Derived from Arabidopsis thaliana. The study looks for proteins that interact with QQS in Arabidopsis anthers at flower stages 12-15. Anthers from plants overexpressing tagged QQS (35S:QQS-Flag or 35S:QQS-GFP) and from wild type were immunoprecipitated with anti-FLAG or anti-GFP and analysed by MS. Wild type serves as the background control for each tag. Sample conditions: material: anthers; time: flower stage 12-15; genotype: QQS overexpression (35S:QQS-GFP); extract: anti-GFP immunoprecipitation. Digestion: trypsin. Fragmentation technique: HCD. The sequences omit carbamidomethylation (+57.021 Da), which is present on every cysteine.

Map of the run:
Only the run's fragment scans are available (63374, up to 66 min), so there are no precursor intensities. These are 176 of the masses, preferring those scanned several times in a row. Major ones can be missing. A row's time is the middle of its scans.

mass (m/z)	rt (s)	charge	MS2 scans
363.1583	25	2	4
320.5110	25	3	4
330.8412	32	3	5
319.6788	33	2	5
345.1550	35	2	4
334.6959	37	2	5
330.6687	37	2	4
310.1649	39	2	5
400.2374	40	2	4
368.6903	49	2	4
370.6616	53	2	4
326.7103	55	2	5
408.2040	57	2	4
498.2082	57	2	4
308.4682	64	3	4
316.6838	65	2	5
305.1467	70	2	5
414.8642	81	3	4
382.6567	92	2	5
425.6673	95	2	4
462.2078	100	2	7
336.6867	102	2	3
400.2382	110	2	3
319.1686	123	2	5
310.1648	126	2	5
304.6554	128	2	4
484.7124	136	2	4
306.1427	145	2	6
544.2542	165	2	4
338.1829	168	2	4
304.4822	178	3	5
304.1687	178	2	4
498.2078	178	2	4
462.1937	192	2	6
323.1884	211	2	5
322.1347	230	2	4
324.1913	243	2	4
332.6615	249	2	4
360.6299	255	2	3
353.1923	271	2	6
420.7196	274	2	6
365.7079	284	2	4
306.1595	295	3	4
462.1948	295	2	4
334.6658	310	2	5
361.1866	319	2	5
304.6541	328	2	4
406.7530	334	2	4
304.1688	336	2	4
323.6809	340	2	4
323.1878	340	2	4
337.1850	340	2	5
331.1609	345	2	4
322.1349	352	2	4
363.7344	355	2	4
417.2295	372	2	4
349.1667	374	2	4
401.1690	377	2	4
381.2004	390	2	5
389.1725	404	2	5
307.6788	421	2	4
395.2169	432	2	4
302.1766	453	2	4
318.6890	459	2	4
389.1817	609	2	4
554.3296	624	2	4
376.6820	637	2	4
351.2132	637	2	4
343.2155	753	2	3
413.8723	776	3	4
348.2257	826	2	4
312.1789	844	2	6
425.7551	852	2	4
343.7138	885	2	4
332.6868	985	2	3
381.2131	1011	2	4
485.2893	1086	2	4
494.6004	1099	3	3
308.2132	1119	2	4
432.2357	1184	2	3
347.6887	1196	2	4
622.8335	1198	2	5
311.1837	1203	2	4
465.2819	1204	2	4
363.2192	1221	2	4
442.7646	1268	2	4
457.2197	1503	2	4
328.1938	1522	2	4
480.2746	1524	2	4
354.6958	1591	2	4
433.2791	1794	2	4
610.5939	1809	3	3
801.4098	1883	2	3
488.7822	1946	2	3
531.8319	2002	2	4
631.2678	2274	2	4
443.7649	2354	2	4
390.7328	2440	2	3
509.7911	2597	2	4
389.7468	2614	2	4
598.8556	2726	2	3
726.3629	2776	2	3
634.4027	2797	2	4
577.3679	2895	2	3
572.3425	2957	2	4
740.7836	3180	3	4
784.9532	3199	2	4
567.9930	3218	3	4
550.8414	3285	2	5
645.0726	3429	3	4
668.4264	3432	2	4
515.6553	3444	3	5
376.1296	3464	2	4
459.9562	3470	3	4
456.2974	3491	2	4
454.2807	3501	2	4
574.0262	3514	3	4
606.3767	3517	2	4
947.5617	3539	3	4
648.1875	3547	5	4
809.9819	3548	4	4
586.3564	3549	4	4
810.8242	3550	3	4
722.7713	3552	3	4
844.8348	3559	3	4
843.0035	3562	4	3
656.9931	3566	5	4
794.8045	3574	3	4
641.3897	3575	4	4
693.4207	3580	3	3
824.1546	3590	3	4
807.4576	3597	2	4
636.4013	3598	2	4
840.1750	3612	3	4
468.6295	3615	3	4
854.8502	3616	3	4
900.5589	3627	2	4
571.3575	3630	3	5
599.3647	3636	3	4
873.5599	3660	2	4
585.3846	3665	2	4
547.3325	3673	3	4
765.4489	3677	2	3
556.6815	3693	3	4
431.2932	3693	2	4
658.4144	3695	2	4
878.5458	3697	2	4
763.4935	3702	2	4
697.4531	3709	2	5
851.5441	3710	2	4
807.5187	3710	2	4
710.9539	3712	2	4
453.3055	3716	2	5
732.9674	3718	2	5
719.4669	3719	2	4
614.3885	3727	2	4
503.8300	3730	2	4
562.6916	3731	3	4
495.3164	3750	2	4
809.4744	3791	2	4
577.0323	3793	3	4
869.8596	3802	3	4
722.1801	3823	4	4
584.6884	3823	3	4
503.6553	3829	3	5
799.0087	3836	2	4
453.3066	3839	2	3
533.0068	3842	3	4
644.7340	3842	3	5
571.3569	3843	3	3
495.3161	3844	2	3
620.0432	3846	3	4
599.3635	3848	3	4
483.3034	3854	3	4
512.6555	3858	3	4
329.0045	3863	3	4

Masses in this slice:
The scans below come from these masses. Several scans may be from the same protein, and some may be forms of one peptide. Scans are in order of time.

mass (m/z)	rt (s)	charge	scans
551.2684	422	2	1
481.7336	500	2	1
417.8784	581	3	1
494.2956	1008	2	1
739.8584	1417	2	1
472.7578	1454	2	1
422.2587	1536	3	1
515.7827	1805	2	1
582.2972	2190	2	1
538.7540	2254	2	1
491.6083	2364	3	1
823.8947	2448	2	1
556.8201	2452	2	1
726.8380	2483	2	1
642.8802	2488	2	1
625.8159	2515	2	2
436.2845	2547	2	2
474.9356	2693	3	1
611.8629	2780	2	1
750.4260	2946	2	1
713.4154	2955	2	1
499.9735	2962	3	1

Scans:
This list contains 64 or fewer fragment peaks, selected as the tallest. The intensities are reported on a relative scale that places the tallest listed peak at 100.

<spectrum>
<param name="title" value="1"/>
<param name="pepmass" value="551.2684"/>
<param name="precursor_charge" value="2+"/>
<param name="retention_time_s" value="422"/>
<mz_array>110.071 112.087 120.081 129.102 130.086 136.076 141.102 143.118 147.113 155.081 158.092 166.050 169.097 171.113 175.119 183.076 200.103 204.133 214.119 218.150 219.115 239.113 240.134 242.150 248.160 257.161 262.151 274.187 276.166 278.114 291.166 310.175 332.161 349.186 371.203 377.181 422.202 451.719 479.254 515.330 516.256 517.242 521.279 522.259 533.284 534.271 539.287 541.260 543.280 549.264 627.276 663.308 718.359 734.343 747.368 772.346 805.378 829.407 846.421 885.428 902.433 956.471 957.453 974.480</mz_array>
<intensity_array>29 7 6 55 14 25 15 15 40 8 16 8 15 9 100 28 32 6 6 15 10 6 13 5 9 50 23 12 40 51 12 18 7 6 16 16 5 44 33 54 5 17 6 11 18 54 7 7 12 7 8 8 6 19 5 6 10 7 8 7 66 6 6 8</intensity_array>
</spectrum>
Match: AQPAANASDTR
Chance of being right: 0.99
What each peak is:
112.087: immonium R-NH3
158.092: y1-NH3
175.119: y1
183.076: b2-NH3
200.103: b2
240.134: int PAA
276.166: y2
332.161: y6²⁺
422.202: b5-NH3
451.719: y9²⁺
549.264: y5
663.308: y6
734.343: y7
805.378: y8
902.433: y9

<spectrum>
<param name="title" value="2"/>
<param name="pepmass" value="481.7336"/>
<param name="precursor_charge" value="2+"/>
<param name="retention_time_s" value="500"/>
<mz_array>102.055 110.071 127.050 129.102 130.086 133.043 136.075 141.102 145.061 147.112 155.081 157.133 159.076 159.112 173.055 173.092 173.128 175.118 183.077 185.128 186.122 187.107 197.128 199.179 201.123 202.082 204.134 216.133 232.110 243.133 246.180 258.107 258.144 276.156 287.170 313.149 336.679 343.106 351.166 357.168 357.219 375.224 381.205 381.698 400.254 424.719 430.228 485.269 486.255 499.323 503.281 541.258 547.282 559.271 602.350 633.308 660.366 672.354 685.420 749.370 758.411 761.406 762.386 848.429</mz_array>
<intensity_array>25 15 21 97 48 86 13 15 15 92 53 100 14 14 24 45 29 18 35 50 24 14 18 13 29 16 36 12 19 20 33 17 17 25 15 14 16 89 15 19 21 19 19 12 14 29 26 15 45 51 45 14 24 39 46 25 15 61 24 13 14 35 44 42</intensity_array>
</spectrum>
Match: EACVQEVK
Chance of being right: 0.99
What each peak is:
102.055: a1
129.102: y1-H2O
130.086: y1-NH3
133.043: immonium C(cam)
147.112: y1
173.092: a2
183.077: b2-H2O
246.180: y2
343.106: b3-H2O
375.224: y3
381.698: y6²⁺
485.269: y4-H2O
486.255: y4-NH3
503.281: y4
602.350: y5
762.386: y6

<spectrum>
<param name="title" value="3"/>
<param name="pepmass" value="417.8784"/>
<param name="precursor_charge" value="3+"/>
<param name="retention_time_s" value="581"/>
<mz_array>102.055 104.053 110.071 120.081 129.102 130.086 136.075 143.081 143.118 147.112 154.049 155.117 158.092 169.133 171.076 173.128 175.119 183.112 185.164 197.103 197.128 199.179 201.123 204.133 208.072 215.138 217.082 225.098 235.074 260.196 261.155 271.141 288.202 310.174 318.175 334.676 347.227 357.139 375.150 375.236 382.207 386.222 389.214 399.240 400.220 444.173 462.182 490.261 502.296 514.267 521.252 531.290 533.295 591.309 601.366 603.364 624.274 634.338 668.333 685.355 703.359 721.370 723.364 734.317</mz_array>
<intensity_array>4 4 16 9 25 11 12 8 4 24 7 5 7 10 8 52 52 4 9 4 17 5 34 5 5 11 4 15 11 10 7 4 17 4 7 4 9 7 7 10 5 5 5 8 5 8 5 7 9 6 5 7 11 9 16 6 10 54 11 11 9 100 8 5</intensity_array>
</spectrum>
Match: SHPVYHGLADR
Chance of being right: 0.90
What each peak is:
110.071: immonium H
136.075: immonium Y
158.092: y1-NH3
175.119: y1
197.103: a2
225.098: b2
334.676: y6²⁺
514.267: y9²⁺
531.290: y5

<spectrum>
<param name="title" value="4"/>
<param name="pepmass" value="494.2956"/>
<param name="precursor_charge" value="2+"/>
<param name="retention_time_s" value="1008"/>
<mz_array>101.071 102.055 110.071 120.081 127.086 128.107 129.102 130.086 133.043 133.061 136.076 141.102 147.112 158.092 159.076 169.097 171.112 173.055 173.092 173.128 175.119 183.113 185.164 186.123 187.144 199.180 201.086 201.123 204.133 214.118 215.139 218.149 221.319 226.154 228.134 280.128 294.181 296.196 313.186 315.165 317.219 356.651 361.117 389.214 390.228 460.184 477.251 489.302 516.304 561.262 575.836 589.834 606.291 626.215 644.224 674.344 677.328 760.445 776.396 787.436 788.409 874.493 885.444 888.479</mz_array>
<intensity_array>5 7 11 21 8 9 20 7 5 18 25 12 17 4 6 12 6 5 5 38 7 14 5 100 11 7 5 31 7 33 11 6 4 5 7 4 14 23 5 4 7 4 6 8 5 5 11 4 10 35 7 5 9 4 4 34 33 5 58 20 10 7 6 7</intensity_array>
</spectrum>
Match: ISNALVATAK
Chance of being right: 0.99
What each peak is:
129.102: y1-H2O
130.086: y1-NH3
147.112: y1
173.128: a2
183.113: b2-H2O
201.123: b2
218.149: y2
315.165: b3
489.302: y5
874.493: y9

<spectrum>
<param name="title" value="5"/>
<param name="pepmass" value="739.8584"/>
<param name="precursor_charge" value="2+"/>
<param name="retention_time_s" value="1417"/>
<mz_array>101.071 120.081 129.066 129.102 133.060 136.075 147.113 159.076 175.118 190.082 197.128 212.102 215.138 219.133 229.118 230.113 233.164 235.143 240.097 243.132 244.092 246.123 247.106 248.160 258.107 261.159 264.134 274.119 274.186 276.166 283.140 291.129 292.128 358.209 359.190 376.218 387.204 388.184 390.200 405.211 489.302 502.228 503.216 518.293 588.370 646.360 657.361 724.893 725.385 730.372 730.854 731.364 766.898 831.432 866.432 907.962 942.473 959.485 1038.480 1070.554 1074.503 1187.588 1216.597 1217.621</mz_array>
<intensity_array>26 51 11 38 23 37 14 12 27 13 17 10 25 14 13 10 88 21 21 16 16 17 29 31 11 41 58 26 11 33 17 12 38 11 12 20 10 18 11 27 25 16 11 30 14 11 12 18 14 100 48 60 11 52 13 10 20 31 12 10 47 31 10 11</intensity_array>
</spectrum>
Match: QYIDQTPDIETR
Chance of being right: 0.99
What each peak is:
101.071: a1
136.075: immonium Y
175.118: y1
212.102: int QT-H2O
215.138: int IE-CO
229.118: int ID
230.113: int QT
243.132: int IE
244.092: int DQ
264.134: a2
274.119: b2-H2O
276.166: y2
292.128: b2
387.204: b3-H2O
388.184: b3-NH3
405.211: b3
502.228: b4-H2O
503.216: b4-NH3
518.293: y4
730.372: y6
730.854: parent-H2O²⁺
959.485: y8
1074.503: b9
1187.588: y10

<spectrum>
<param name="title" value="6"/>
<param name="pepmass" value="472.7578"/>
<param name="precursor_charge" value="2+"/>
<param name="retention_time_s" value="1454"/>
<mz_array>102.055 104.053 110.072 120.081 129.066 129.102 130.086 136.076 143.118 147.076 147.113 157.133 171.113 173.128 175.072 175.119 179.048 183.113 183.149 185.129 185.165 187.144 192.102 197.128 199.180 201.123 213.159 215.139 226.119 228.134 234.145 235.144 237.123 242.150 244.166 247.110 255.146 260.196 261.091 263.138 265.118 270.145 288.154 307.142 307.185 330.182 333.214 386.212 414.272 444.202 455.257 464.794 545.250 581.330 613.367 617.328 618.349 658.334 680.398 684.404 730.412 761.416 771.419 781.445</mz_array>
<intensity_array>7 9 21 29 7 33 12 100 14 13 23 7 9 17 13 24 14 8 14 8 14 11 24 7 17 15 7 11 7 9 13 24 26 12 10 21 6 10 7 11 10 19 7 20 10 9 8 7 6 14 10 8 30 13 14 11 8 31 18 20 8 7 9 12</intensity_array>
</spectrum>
Match: YTVTFVSK
Chance of being right: 0.99
What each peak is:
120.081: immonium F
129.102: y1-H2O
130.086: y1-NH3
136.076: immonium Y
147.113: y1
234.145: y2
237.123: a2
247.110: b2-H2O
265.118: b2
333.214: y3
581.330: y5
680.398: y6
781.445: y7

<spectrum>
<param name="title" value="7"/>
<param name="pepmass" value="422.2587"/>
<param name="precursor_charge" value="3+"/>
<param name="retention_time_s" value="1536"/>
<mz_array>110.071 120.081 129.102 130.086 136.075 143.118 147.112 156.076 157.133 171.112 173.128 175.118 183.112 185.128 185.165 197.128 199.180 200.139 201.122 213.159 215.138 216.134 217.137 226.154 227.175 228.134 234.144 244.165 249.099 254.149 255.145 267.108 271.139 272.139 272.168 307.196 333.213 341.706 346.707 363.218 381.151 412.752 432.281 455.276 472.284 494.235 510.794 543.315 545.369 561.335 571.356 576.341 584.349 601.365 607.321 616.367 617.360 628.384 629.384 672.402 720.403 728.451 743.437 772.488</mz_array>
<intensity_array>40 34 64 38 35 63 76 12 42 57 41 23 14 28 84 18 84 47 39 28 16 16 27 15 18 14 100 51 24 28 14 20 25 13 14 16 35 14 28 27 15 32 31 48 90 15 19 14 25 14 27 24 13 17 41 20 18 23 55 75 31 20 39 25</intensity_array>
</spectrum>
Match: IIEHNILVVSK
Chance of being right: 0.99
What each peak is:
110.071: immonium H
129.102: y1-H2O
130.086: y1-NH3
147.112: y1
199.180: a2
216.134: y2-H2O
227.175: b2
234.144: y2
333.213: y3
381.151: int EHN
432.281: y4
455.276: y8²⁺
494.235: int IEHN
510.794: y9-H2O²⁺
545.369: y5
576.341: y10²⁺
607.321: b5
720.403: b6
772.488: y7

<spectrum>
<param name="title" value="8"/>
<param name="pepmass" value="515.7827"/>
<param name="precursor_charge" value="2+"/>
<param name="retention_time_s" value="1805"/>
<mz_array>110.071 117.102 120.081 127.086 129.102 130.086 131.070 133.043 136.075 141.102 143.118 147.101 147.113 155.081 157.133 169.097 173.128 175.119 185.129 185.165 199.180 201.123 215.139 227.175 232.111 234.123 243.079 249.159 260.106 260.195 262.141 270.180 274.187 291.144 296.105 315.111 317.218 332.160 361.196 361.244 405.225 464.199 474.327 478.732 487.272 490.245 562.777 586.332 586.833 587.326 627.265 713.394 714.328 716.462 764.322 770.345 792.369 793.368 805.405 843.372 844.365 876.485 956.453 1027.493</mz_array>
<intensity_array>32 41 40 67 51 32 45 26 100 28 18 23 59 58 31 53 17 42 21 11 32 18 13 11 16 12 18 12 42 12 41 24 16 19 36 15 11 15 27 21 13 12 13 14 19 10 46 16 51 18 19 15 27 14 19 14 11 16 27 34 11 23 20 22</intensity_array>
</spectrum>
Match: GPCEIITLK
Chance of being right: 0.99
What each peak is:
127.086: a2
129.102: y1-H2O
130.086: y1-NH3
133.043: immonium C(cam)
147.113: y1
155.081: b2
260.195: y2
315.111: b3
361.244: y3
474.327: y4
487.272: y8²⁺
876.485: y7
Probably mixed in: VCYPAIESHEWR [z=3] - y1 175.119, b2 260.106, y2 361.196, y5 714.328, y6 843.372, y7 956.453, y8 1027.493

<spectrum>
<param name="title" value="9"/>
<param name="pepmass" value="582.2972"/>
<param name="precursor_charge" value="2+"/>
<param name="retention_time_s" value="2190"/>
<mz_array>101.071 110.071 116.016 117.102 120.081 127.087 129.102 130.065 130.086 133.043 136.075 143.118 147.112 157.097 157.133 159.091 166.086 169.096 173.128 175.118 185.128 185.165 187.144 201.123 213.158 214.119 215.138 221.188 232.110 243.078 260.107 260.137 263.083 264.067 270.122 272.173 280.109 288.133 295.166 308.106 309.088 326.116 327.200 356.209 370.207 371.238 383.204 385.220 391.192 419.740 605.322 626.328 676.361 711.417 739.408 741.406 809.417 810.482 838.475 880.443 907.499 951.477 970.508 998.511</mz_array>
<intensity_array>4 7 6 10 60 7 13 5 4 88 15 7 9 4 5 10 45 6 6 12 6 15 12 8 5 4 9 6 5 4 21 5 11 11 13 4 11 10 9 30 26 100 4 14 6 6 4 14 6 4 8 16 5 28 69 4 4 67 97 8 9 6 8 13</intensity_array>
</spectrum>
Match: IDRPSGIVCF
Chance of being right: 0.99
What each peak is:
120.081: immonium F
133.043: immonium C(cam)
166.086: y1
185.165: int IV-CO
201.123: a2
213.158: int IV
232.110: int VC-CO
260.107: int VC
308.106: y2-H2O
326.116: y2
370.207: b7²⁺
385.220: b3
419.740: b8²⁺
626.328: b6
711.417: a7
739.408: b7
810.482: a8
838.475: b8
970.508: a9
998.511: b9

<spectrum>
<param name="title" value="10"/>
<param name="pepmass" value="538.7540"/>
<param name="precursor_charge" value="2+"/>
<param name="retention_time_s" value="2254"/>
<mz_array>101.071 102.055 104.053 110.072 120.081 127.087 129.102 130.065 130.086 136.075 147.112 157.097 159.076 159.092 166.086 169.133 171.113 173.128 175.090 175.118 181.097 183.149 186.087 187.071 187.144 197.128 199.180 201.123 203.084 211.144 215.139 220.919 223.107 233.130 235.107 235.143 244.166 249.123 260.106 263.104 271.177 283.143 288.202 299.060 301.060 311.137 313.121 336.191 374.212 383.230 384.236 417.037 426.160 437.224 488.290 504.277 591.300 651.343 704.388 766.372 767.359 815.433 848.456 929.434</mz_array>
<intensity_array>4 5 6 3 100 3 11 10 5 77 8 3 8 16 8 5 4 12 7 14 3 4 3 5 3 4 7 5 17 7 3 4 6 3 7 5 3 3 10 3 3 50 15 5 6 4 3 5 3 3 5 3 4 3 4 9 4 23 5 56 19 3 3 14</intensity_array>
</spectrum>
Match: FYDFSEIR
Chance of being right: 0.99
What each peak is:
102.055: immonium E
120.081: immonium F
136.075: immonium Y
175.118: y1
235.107: int FS
263.104: int DF
271.177: y2-NH3
283.143: a2
288.202: y2
311.137: b2
426.160: b3
504.277: y4
651.343: y5
766.372: y6
929.434: y7

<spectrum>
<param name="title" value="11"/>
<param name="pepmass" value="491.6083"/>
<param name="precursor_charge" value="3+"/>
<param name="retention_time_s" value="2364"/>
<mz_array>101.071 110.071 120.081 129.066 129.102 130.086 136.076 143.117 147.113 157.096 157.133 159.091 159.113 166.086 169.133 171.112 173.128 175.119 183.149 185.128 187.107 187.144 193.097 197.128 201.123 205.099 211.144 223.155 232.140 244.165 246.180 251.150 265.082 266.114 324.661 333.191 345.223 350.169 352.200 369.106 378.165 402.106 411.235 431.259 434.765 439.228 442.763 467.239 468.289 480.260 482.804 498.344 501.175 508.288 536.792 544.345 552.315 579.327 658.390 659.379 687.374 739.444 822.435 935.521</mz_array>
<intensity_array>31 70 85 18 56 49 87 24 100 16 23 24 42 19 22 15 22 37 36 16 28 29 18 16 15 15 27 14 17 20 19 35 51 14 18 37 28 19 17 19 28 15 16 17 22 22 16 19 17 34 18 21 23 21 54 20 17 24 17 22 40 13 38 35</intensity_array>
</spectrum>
Match: VSTLHLYDIANVK
Chance of being right: 0.99
What each peak is:
110.071: immonium H
129.102: y1-H2O
130.086: y1-NH3
136.076: immonium Y
147.113: y1
159.113: a2
187.107: b2
246.180: y2
352.200: int TLH
431.259: y4
439.228: int STLH
536.792: y9²⁺
544.345: y5
659.379: y6
687.374: y12²⁺
822.435: y7
935.521: y8

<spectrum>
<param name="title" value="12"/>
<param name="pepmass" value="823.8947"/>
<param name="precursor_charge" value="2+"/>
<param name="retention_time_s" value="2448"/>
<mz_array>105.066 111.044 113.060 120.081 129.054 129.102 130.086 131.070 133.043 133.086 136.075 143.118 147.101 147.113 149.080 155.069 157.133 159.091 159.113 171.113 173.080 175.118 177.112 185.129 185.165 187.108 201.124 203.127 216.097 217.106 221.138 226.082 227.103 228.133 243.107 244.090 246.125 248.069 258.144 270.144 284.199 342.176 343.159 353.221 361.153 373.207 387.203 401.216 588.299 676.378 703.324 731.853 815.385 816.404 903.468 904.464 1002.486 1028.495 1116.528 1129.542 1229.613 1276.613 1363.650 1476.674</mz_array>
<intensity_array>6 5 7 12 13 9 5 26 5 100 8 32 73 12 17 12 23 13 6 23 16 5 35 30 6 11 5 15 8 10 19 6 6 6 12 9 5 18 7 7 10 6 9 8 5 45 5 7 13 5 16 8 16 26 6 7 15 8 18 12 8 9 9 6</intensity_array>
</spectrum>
Match: AVSCLNWLDSQPEK
Chance of being right: 0.99
What each peak is:
129.102: y1-H2O
130.086: y1-NH3
133.043: immonium C(cam)
143.118: a2
147.113: y1
159.091: immonium W
171.113: b2
258.144: b3
361.153: int SCL
373.207: y3
588.299: y5
703.324: y6
815.385: parent-NH3²⁺
816.404: y7
1002.486: y8
1116.528: y9
1229.613: y10
1476.674: y12
Probably mixed in: AIVSFTNVSDELSHK [z=2] - b2 185.129, b3 284.199, y9 1028.495, y10 1129.542, y11 1276.613, y12 1363.650

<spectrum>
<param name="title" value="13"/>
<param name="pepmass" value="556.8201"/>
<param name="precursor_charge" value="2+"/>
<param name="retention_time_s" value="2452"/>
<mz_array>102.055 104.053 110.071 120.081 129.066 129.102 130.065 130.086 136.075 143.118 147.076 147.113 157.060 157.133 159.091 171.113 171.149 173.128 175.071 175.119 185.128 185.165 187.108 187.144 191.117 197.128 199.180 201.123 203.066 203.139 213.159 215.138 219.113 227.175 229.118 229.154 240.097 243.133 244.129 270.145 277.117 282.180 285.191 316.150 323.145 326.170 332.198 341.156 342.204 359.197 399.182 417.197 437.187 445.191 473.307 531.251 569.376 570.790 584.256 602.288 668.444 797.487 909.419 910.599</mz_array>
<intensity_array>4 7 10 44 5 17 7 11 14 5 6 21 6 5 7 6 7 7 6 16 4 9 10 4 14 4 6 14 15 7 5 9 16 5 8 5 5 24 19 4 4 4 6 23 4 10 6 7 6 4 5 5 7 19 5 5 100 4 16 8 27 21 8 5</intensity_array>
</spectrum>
Match: SDLEVPIAIR
Chance of being right: 0.99
What each peak is:
102.055: immonium E
175.071: a2
175.119: y1
203.066: b2
282.180: int PIA
285.191: y5²⁺
316.150: b3
326.170: int EVP
342.204: int LEV
417.197: a4
445.191: b4
569.376: y5
668.444: y6
797.487: y7

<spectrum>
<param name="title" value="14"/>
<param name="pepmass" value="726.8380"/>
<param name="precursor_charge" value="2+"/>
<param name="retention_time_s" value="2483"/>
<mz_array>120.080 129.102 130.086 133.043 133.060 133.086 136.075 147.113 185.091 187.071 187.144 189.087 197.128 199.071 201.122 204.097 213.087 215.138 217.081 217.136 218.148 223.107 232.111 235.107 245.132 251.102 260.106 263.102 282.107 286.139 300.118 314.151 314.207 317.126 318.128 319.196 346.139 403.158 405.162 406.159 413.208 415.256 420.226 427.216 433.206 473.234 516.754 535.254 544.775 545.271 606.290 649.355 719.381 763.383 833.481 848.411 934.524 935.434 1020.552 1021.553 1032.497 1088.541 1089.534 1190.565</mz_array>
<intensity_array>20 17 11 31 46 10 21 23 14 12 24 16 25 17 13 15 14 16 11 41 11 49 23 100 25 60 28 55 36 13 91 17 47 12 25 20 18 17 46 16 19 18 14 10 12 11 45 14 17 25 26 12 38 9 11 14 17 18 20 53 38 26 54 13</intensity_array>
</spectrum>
Match: DFTGPSELADCLK
Chance of being right: 0.99
What each peak is:
120.080: immonium F
129.102: y1-H2O
130.086: y1-NH3
133.043: immonium C(cam)
147.113: y1
235.107: a2
263.102: b2
346.139: b3-H2O
403.158: b4-H2O
420.226: y3
427.216: int PSEL
516.754: y9²⁺
535.254: y4
545.271: y10²⁺
606.290: y5
719.381: y6
848.411: y7
935.434: y8
1032.497: y9
1089.534: y10
1190.565: y11

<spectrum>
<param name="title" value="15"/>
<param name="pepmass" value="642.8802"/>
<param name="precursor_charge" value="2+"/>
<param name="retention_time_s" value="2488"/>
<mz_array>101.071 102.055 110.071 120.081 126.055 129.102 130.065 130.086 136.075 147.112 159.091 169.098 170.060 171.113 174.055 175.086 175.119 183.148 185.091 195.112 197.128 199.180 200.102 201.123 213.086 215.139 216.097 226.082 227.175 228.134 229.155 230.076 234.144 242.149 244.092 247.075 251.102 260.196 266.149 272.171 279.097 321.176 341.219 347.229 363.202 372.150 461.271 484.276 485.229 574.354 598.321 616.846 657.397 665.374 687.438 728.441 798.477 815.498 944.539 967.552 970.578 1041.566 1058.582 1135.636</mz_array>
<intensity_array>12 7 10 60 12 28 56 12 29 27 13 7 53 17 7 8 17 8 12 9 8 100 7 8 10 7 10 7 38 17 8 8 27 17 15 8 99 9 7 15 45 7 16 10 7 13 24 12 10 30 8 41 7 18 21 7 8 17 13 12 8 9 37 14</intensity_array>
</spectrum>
Match: LLNEQILNLSK
Chance of being right: 0.99
What each peak is:
101.071: immonium Q
102.055: immonium E
129.102: y1-H2O
130.086: y1-NH3
147.112: y1
199.180: a2
227.175: b2
234.144: y2
341.219: b3
347.229: y3
372.150: int NEQ
461.271: y4
484.276: int EQIL
574.354: y5
598.321: b5
687.438: y6
798.477: y7-NH3
815.498: y7
944.539: y8
1058.582: y9

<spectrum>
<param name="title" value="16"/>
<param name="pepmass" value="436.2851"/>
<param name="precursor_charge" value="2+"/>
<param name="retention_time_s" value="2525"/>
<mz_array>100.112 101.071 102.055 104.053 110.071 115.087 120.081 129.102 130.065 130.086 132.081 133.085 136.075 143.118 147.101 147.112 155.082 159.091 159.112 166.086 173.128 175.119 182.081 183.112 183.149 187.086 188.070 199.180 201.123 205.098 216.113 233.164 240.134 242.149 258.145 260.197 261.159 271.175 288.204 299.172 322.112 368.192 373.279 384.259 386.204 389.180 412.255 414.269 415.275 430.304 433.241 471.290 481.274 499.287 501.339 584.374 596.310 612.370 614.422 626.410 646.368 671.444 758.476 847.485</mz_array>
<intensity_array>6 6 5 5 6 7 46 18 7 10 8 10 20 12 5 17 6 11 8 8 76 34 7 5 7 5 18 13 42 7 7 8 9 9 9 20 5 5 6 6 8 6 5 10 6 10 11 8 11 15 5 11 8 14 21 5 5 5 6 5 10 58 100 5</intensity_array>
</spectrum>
Match: ISGLAGLLK
Chance of being right: 0.95
What each peak is:
129.102: y1-H2O
130.086: y1-NH3
147.112: y1
173.128: a2
183.112: b2-H2O
201.123: b2
240.134: b3-H2O
242.149: int GLA
258.145: b3
260.197: y2
299.172: int GLAG
373.279: y3
430.304: y4
471.290: a6
481.274: b6-H2O
499.287: b6
501.339: y5
584.374: a7
612.370: b7
614.422: y6
671.444: y7
758.476: y8

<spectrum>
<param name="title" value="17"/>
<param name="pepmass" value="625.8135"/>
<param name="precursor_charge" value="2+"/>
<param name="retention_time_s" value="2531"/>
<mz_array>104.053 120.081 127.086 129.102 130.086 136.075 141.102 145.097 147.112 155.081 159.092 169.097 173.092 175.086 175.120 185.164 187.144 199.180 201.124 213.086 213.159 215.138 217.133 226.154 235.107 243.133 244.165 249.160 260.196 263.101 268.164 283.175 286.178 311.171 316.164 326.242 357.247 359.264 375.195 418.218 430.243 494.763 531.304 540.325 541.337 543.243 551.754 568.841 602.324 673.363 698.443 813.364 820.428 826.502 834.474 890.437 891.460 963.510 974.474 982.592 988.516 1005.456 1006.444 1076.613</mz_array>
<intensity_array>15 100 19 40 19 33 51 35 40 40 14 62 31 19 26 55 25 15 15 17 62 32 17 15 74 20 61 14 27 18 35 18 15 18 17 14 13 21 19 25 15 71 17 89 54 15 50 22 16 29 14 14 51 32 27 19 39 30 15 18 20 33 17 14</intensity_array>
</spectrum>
Match: DFPAFANLGNGK
Chance of being right: 0.99
What each peak is:
120.081: immonium F
129.102: y1-H2O
130.086: y1-NH3
147.112: y1
235.107: a2
263.101: b2
316.164: int FPA
375.195: y4
494.763: y10²⁺
602.324: y6
673.363: y7
820.428: y8
891.460: y9
988.516: y10
Probably mixed in: IGPGVQIVELPK [z=2] - y2 244.165, b3 268.164, y3 357.247, y6 698.443, y7 826.502, y9 982.592

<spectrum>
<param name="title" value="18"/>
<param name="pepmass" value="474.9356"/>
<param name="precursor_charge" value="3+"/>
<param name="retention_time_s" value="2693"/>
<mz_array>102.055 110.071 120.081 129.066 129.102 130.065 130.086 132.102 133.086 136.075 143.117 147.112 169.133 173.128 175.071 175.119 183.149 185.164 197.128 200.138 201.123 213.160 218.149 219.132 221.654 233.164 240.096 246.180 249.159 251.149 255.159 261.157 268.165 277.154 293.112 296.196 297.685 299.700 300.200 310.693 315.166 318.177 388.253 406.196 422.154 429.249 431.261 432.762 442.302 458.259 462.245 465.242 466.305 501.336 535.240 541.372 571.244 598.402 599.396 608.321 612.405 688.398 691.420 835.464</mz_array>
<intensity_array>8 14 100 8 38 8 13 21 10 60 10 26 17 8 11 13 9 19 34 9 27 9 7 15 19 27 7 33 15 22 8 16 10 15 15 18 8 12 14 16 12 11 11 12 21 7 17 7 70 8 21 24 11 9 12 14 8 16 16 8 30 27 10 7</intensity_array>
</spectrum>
Match: IYEEYLAVPVVK
Chance of being right: 0.99
What each peak is:
102.055: immonium E
129.102: y1-H2O
130.086: y1-NH3
136.075: immonium Y
147.112: y1
173.128: y3²⁺
221.654: y4²⁺
246.180: y2
249.159: a2
268.165: int AVP
277.154: b2
296.196: int VPV
406.196: b3
422.154: int YEE
442.302: y4
535.240: b4
541.372: y5
612.405: y6

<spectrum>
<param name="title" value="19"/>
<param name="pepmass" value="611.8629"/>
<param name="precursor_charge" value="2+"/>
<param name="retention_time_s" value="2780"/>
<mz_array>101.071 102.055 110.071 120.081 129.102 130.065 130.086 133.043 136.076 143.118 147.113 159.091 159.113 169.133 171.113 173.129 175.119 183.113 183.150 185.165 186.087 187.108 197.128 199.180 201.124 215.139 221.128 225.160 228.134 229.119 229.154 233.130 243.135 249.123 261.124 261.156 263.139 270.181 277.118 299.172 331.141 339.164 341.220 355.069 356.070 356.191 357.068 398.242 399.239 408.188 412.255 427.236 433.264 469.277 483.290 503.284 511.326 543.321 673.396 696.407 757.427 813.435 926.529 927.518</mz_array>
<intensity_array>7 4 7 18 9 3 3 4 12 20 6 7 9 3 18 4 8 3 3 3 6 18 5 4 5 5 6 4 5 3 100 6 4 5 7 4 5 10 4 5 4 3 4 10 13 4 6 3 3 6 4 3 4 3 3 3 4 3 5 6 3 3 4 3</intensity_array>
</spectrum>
Match: VAVLGAAGGIGQPL
Chance of being right: 0.60
What each peak is:
101.071: immonium Q
143.118: a2
171.113: b2
186.087: int AGG
228.134: int GGI
229.154: y2
270.181: b3
299.172: int IGQ
341.220: int AVLG
356.191: int GIGQ
511.326: b6
696.407: b9

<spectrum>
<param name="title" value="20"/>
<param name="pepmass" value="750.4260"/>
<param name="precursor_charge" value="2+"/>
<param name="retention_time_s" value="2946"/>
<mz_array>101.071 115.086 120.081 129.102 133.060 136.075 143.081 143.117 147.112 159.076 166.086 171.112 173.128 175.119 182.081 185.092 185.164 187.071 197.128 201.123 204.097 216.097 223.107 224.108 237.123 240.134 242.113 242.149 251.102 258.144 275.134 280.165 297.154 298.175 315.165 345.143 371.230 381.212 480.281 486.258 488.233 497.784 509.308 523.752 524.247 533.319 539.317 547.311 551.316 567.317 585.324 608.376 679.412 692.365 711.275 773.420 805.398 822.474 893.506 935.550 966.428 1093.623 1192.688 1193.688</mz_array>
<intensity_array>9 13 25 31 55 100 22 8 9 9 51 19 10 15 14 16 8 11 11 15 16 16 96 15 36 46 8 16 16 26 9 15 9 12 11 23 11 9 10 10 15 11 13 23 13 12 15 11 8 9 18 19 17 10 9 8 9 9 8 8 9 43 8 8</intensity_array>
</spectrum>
Match: GTVLDVKPSPVVAAF
Chance of being right: 0.99
What each peak is:
120.081: immonium F
159.076: b2
166.086: y1
237.123: y2
240.134: b3-H2O
242.149: int VAA
258.144: b3
371.230: b4
381.212: int PSPV
480.281: int PSPVV
486.258: b5
497.784: b10²⁺
547.311: b11²⁺
551.316: int PSPVVA
567.317: b6-H2O
585.324: b6
1093.623: b11
1192.688: b12
1193.688: b12 M+1

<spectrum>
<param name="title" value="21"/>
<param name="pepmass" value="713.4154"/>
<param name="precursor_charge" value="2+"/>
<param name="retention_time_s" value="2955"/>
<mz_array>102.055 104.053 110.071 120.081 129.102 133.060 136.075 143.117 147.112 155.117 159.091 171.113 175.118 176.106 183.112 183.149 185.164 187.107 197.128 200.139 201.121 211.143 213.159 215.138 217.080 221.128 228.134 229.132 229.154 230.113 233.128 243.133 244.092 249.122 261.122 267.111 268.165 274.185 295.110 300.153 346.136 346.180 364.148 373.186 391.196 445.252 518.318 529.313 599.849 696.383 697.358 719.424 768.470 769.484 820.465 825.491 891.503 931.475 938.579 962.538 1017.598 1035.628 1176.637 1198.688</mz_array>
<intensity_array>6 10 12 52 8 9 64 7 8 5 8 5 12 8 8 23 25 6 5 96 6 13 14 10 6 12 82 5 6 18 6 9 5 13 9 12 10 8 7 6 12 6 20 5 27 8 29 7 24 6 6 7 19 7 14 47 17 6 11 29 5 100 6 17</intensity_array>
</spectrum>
Match: NIYPIGPLIVNGR
Chance of being right: 0.99
What each peak is:
136.075: immonium Y
143.117: int IG-CO
171.113: int IG
175.118: y1
183.149: int PI-CO
185.164: int IV-CO
200.139: a2
211.143: int PI
213.159: int IV
228.134: b2
233.128: int YP-CO
261.122: int YP
268.165: int PIG
346.180: y3
373.186: b3-H2O
391.196: b3
445.252: y4
518.318: y10²⁺
599.849: y11²⁺
768.470: y7
825.491: y8
938.579: y9
1035.628: y10
1198.688: y11

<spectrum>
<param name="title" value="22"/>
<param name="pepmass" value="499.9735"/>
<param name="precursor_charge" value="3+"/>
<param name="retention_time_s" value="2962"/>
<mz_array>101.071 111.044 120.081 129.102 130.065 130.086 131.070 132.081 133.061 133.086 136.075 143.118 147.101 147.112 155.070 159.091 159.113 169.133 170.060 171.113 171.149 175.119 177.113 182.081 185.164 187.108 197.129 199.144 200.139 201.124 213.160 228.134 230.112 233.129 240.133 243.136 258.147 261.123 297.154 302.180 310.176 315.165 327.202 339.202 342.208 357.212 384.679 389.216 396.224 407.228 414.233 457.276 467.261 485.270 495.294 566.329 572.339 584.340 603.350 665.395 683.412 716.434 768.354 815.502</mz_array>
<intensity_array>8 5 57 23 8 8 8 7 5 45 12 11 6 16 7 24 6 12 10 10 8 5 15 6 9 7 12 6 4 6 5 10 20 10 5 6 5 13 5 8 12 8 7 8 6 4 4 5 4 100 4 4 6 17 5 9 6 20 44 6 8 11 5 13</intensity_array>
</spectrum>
Match: VASVQVVVIPVPYK
Chance of being right: 0.99
What each peak is:
101.071: immonium Q
129.102: y1-H2O
130.086: y1-NH3
136.075: immonium Y
143.118: a2
147.112: y1
159.113: int SV-CO
169.133: int PV-CO
171.113: b2
171.149: int VV-CO
185.164: int VI-CO
187.108: int SV
197.129: int PV
199.144: int VV
200.139: int VQ-CO
213.160: int VI
228.134: int VQ
233.129: int PY-CO
240.133: b3-H2O
258.147: b3
261.123: int PY
297.154: int SVQ-H2O
302.180: y5²⁺
310.176: y2
315.165: int SVQ
327.202: int VQV
339.202: b4-H2O
357.212: b4
389.216: y3-H2O
407.228: y3
414.233: int SVQV
457.276: a5
467.261: b5-H2O
485.270: b5
566.329: b6-H2O
584.340: b6
603.350: y5
665.395: b7-H2O
683.412: b7
716.434: y6
815.502: y7

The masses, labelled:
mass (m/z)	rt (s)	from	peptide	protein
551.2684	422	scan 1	AQPAANASDTR	DRP3A
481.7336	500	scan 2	EACVQEVK	At3g62120
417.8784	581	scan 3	SHPVYHGLADR	DRP3A
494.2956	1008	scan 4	ISNALVATAK	DRP3A
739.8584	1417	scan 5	QYIDQTPDIETR	RPN5A
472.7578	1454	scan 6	YTVTFVSK	SBT1.8
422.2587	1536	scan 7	IIEHNILVVSK	RPN5A (or a close relative)
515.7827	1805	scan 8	GPCEIITLK	TIC56
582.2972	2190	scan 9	IDRPSGIVCF	RPN5A
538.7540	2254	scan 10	FYDFSEIR	DRP3A
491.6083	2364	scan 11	VSTLHLYDIANVK	At3g47520
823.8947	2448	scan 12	AVSCLNWLDSQPEK	UGT88A1
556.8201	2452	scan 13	SDLEVPIAIR	At3g62120
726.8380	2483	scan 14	DFTGPSELADCLK	At3g47520
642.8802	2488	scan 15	LLNEQILNLSK	RPN5A (or a close relative)
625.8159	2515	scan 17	DFPAFANLGNGK	SBT1.8
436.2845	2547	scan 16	ISGLAGLLK	SBT1.8 (or a close relative)
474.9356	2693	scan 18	IYEEYLAVPVVK	At3g62120
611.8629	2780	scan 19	VAVLGAAGGIGQPL (uncertain)	At3g47520, if the peptide is right
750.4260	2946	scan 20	GTVLDVKPSPVVAAF	SBT1.8
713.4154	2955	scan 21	NIYPIGPLIVNGR	UGT88A1
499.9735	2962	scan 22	VASVQVVVIPVPYK	At3g62120

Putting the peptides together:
- Scans 1, 3, 4 and 10: 4 peptides of Dynamin-related protein 3A (DRP3A, Q8S944). These scans cover residues 127-134, 297-307, 336-345 and 598-608 of its 808 residues.
- Scans 2, 13, 18 and 22: 4 peptides of Proline--tRNA ligase, cytoplasmic (At3g62120, Q9M1R2). These scans cover residues 143-152, 229-240, 330-343 and 448-455 of its 530 residues.
- Scans 5, 7, 9 and 15: 4 peptides of 26S proteasome non-ATPase regulatory subunit 12 homolog A (RPN5A, Q9FIB6). These scans cover residues 49-59, 77-88, 341-351 and 389-398 of its 442 residues. 2 of the peptides could also come from a close relative.
- Scans 6, 16, 17 and 20: 4 peptides of Subtilisin-like protease SBT1.8 (SBT1.8, Q9ZUF6). These scans cover residues 336-347, 469-483, 542-550 and 713-720 of its 754 residues. 1 of the peptides could also come from a close relative.
- Scans 11 and 14: 2 peptides of Malate dehydrogenase, chloroplastic (At3g47520, Q9SN86). These scans cover residues 108-120 and 137-149 of its 403 residues. Scan 19 may belong here too.
- Scans 12 and 21: 2 peptides of UDP-glycosyltransferase 88A1 (UGT88A1, Q9LK73). These scans cover residues 236-248 and 257-270 of its 462 residues.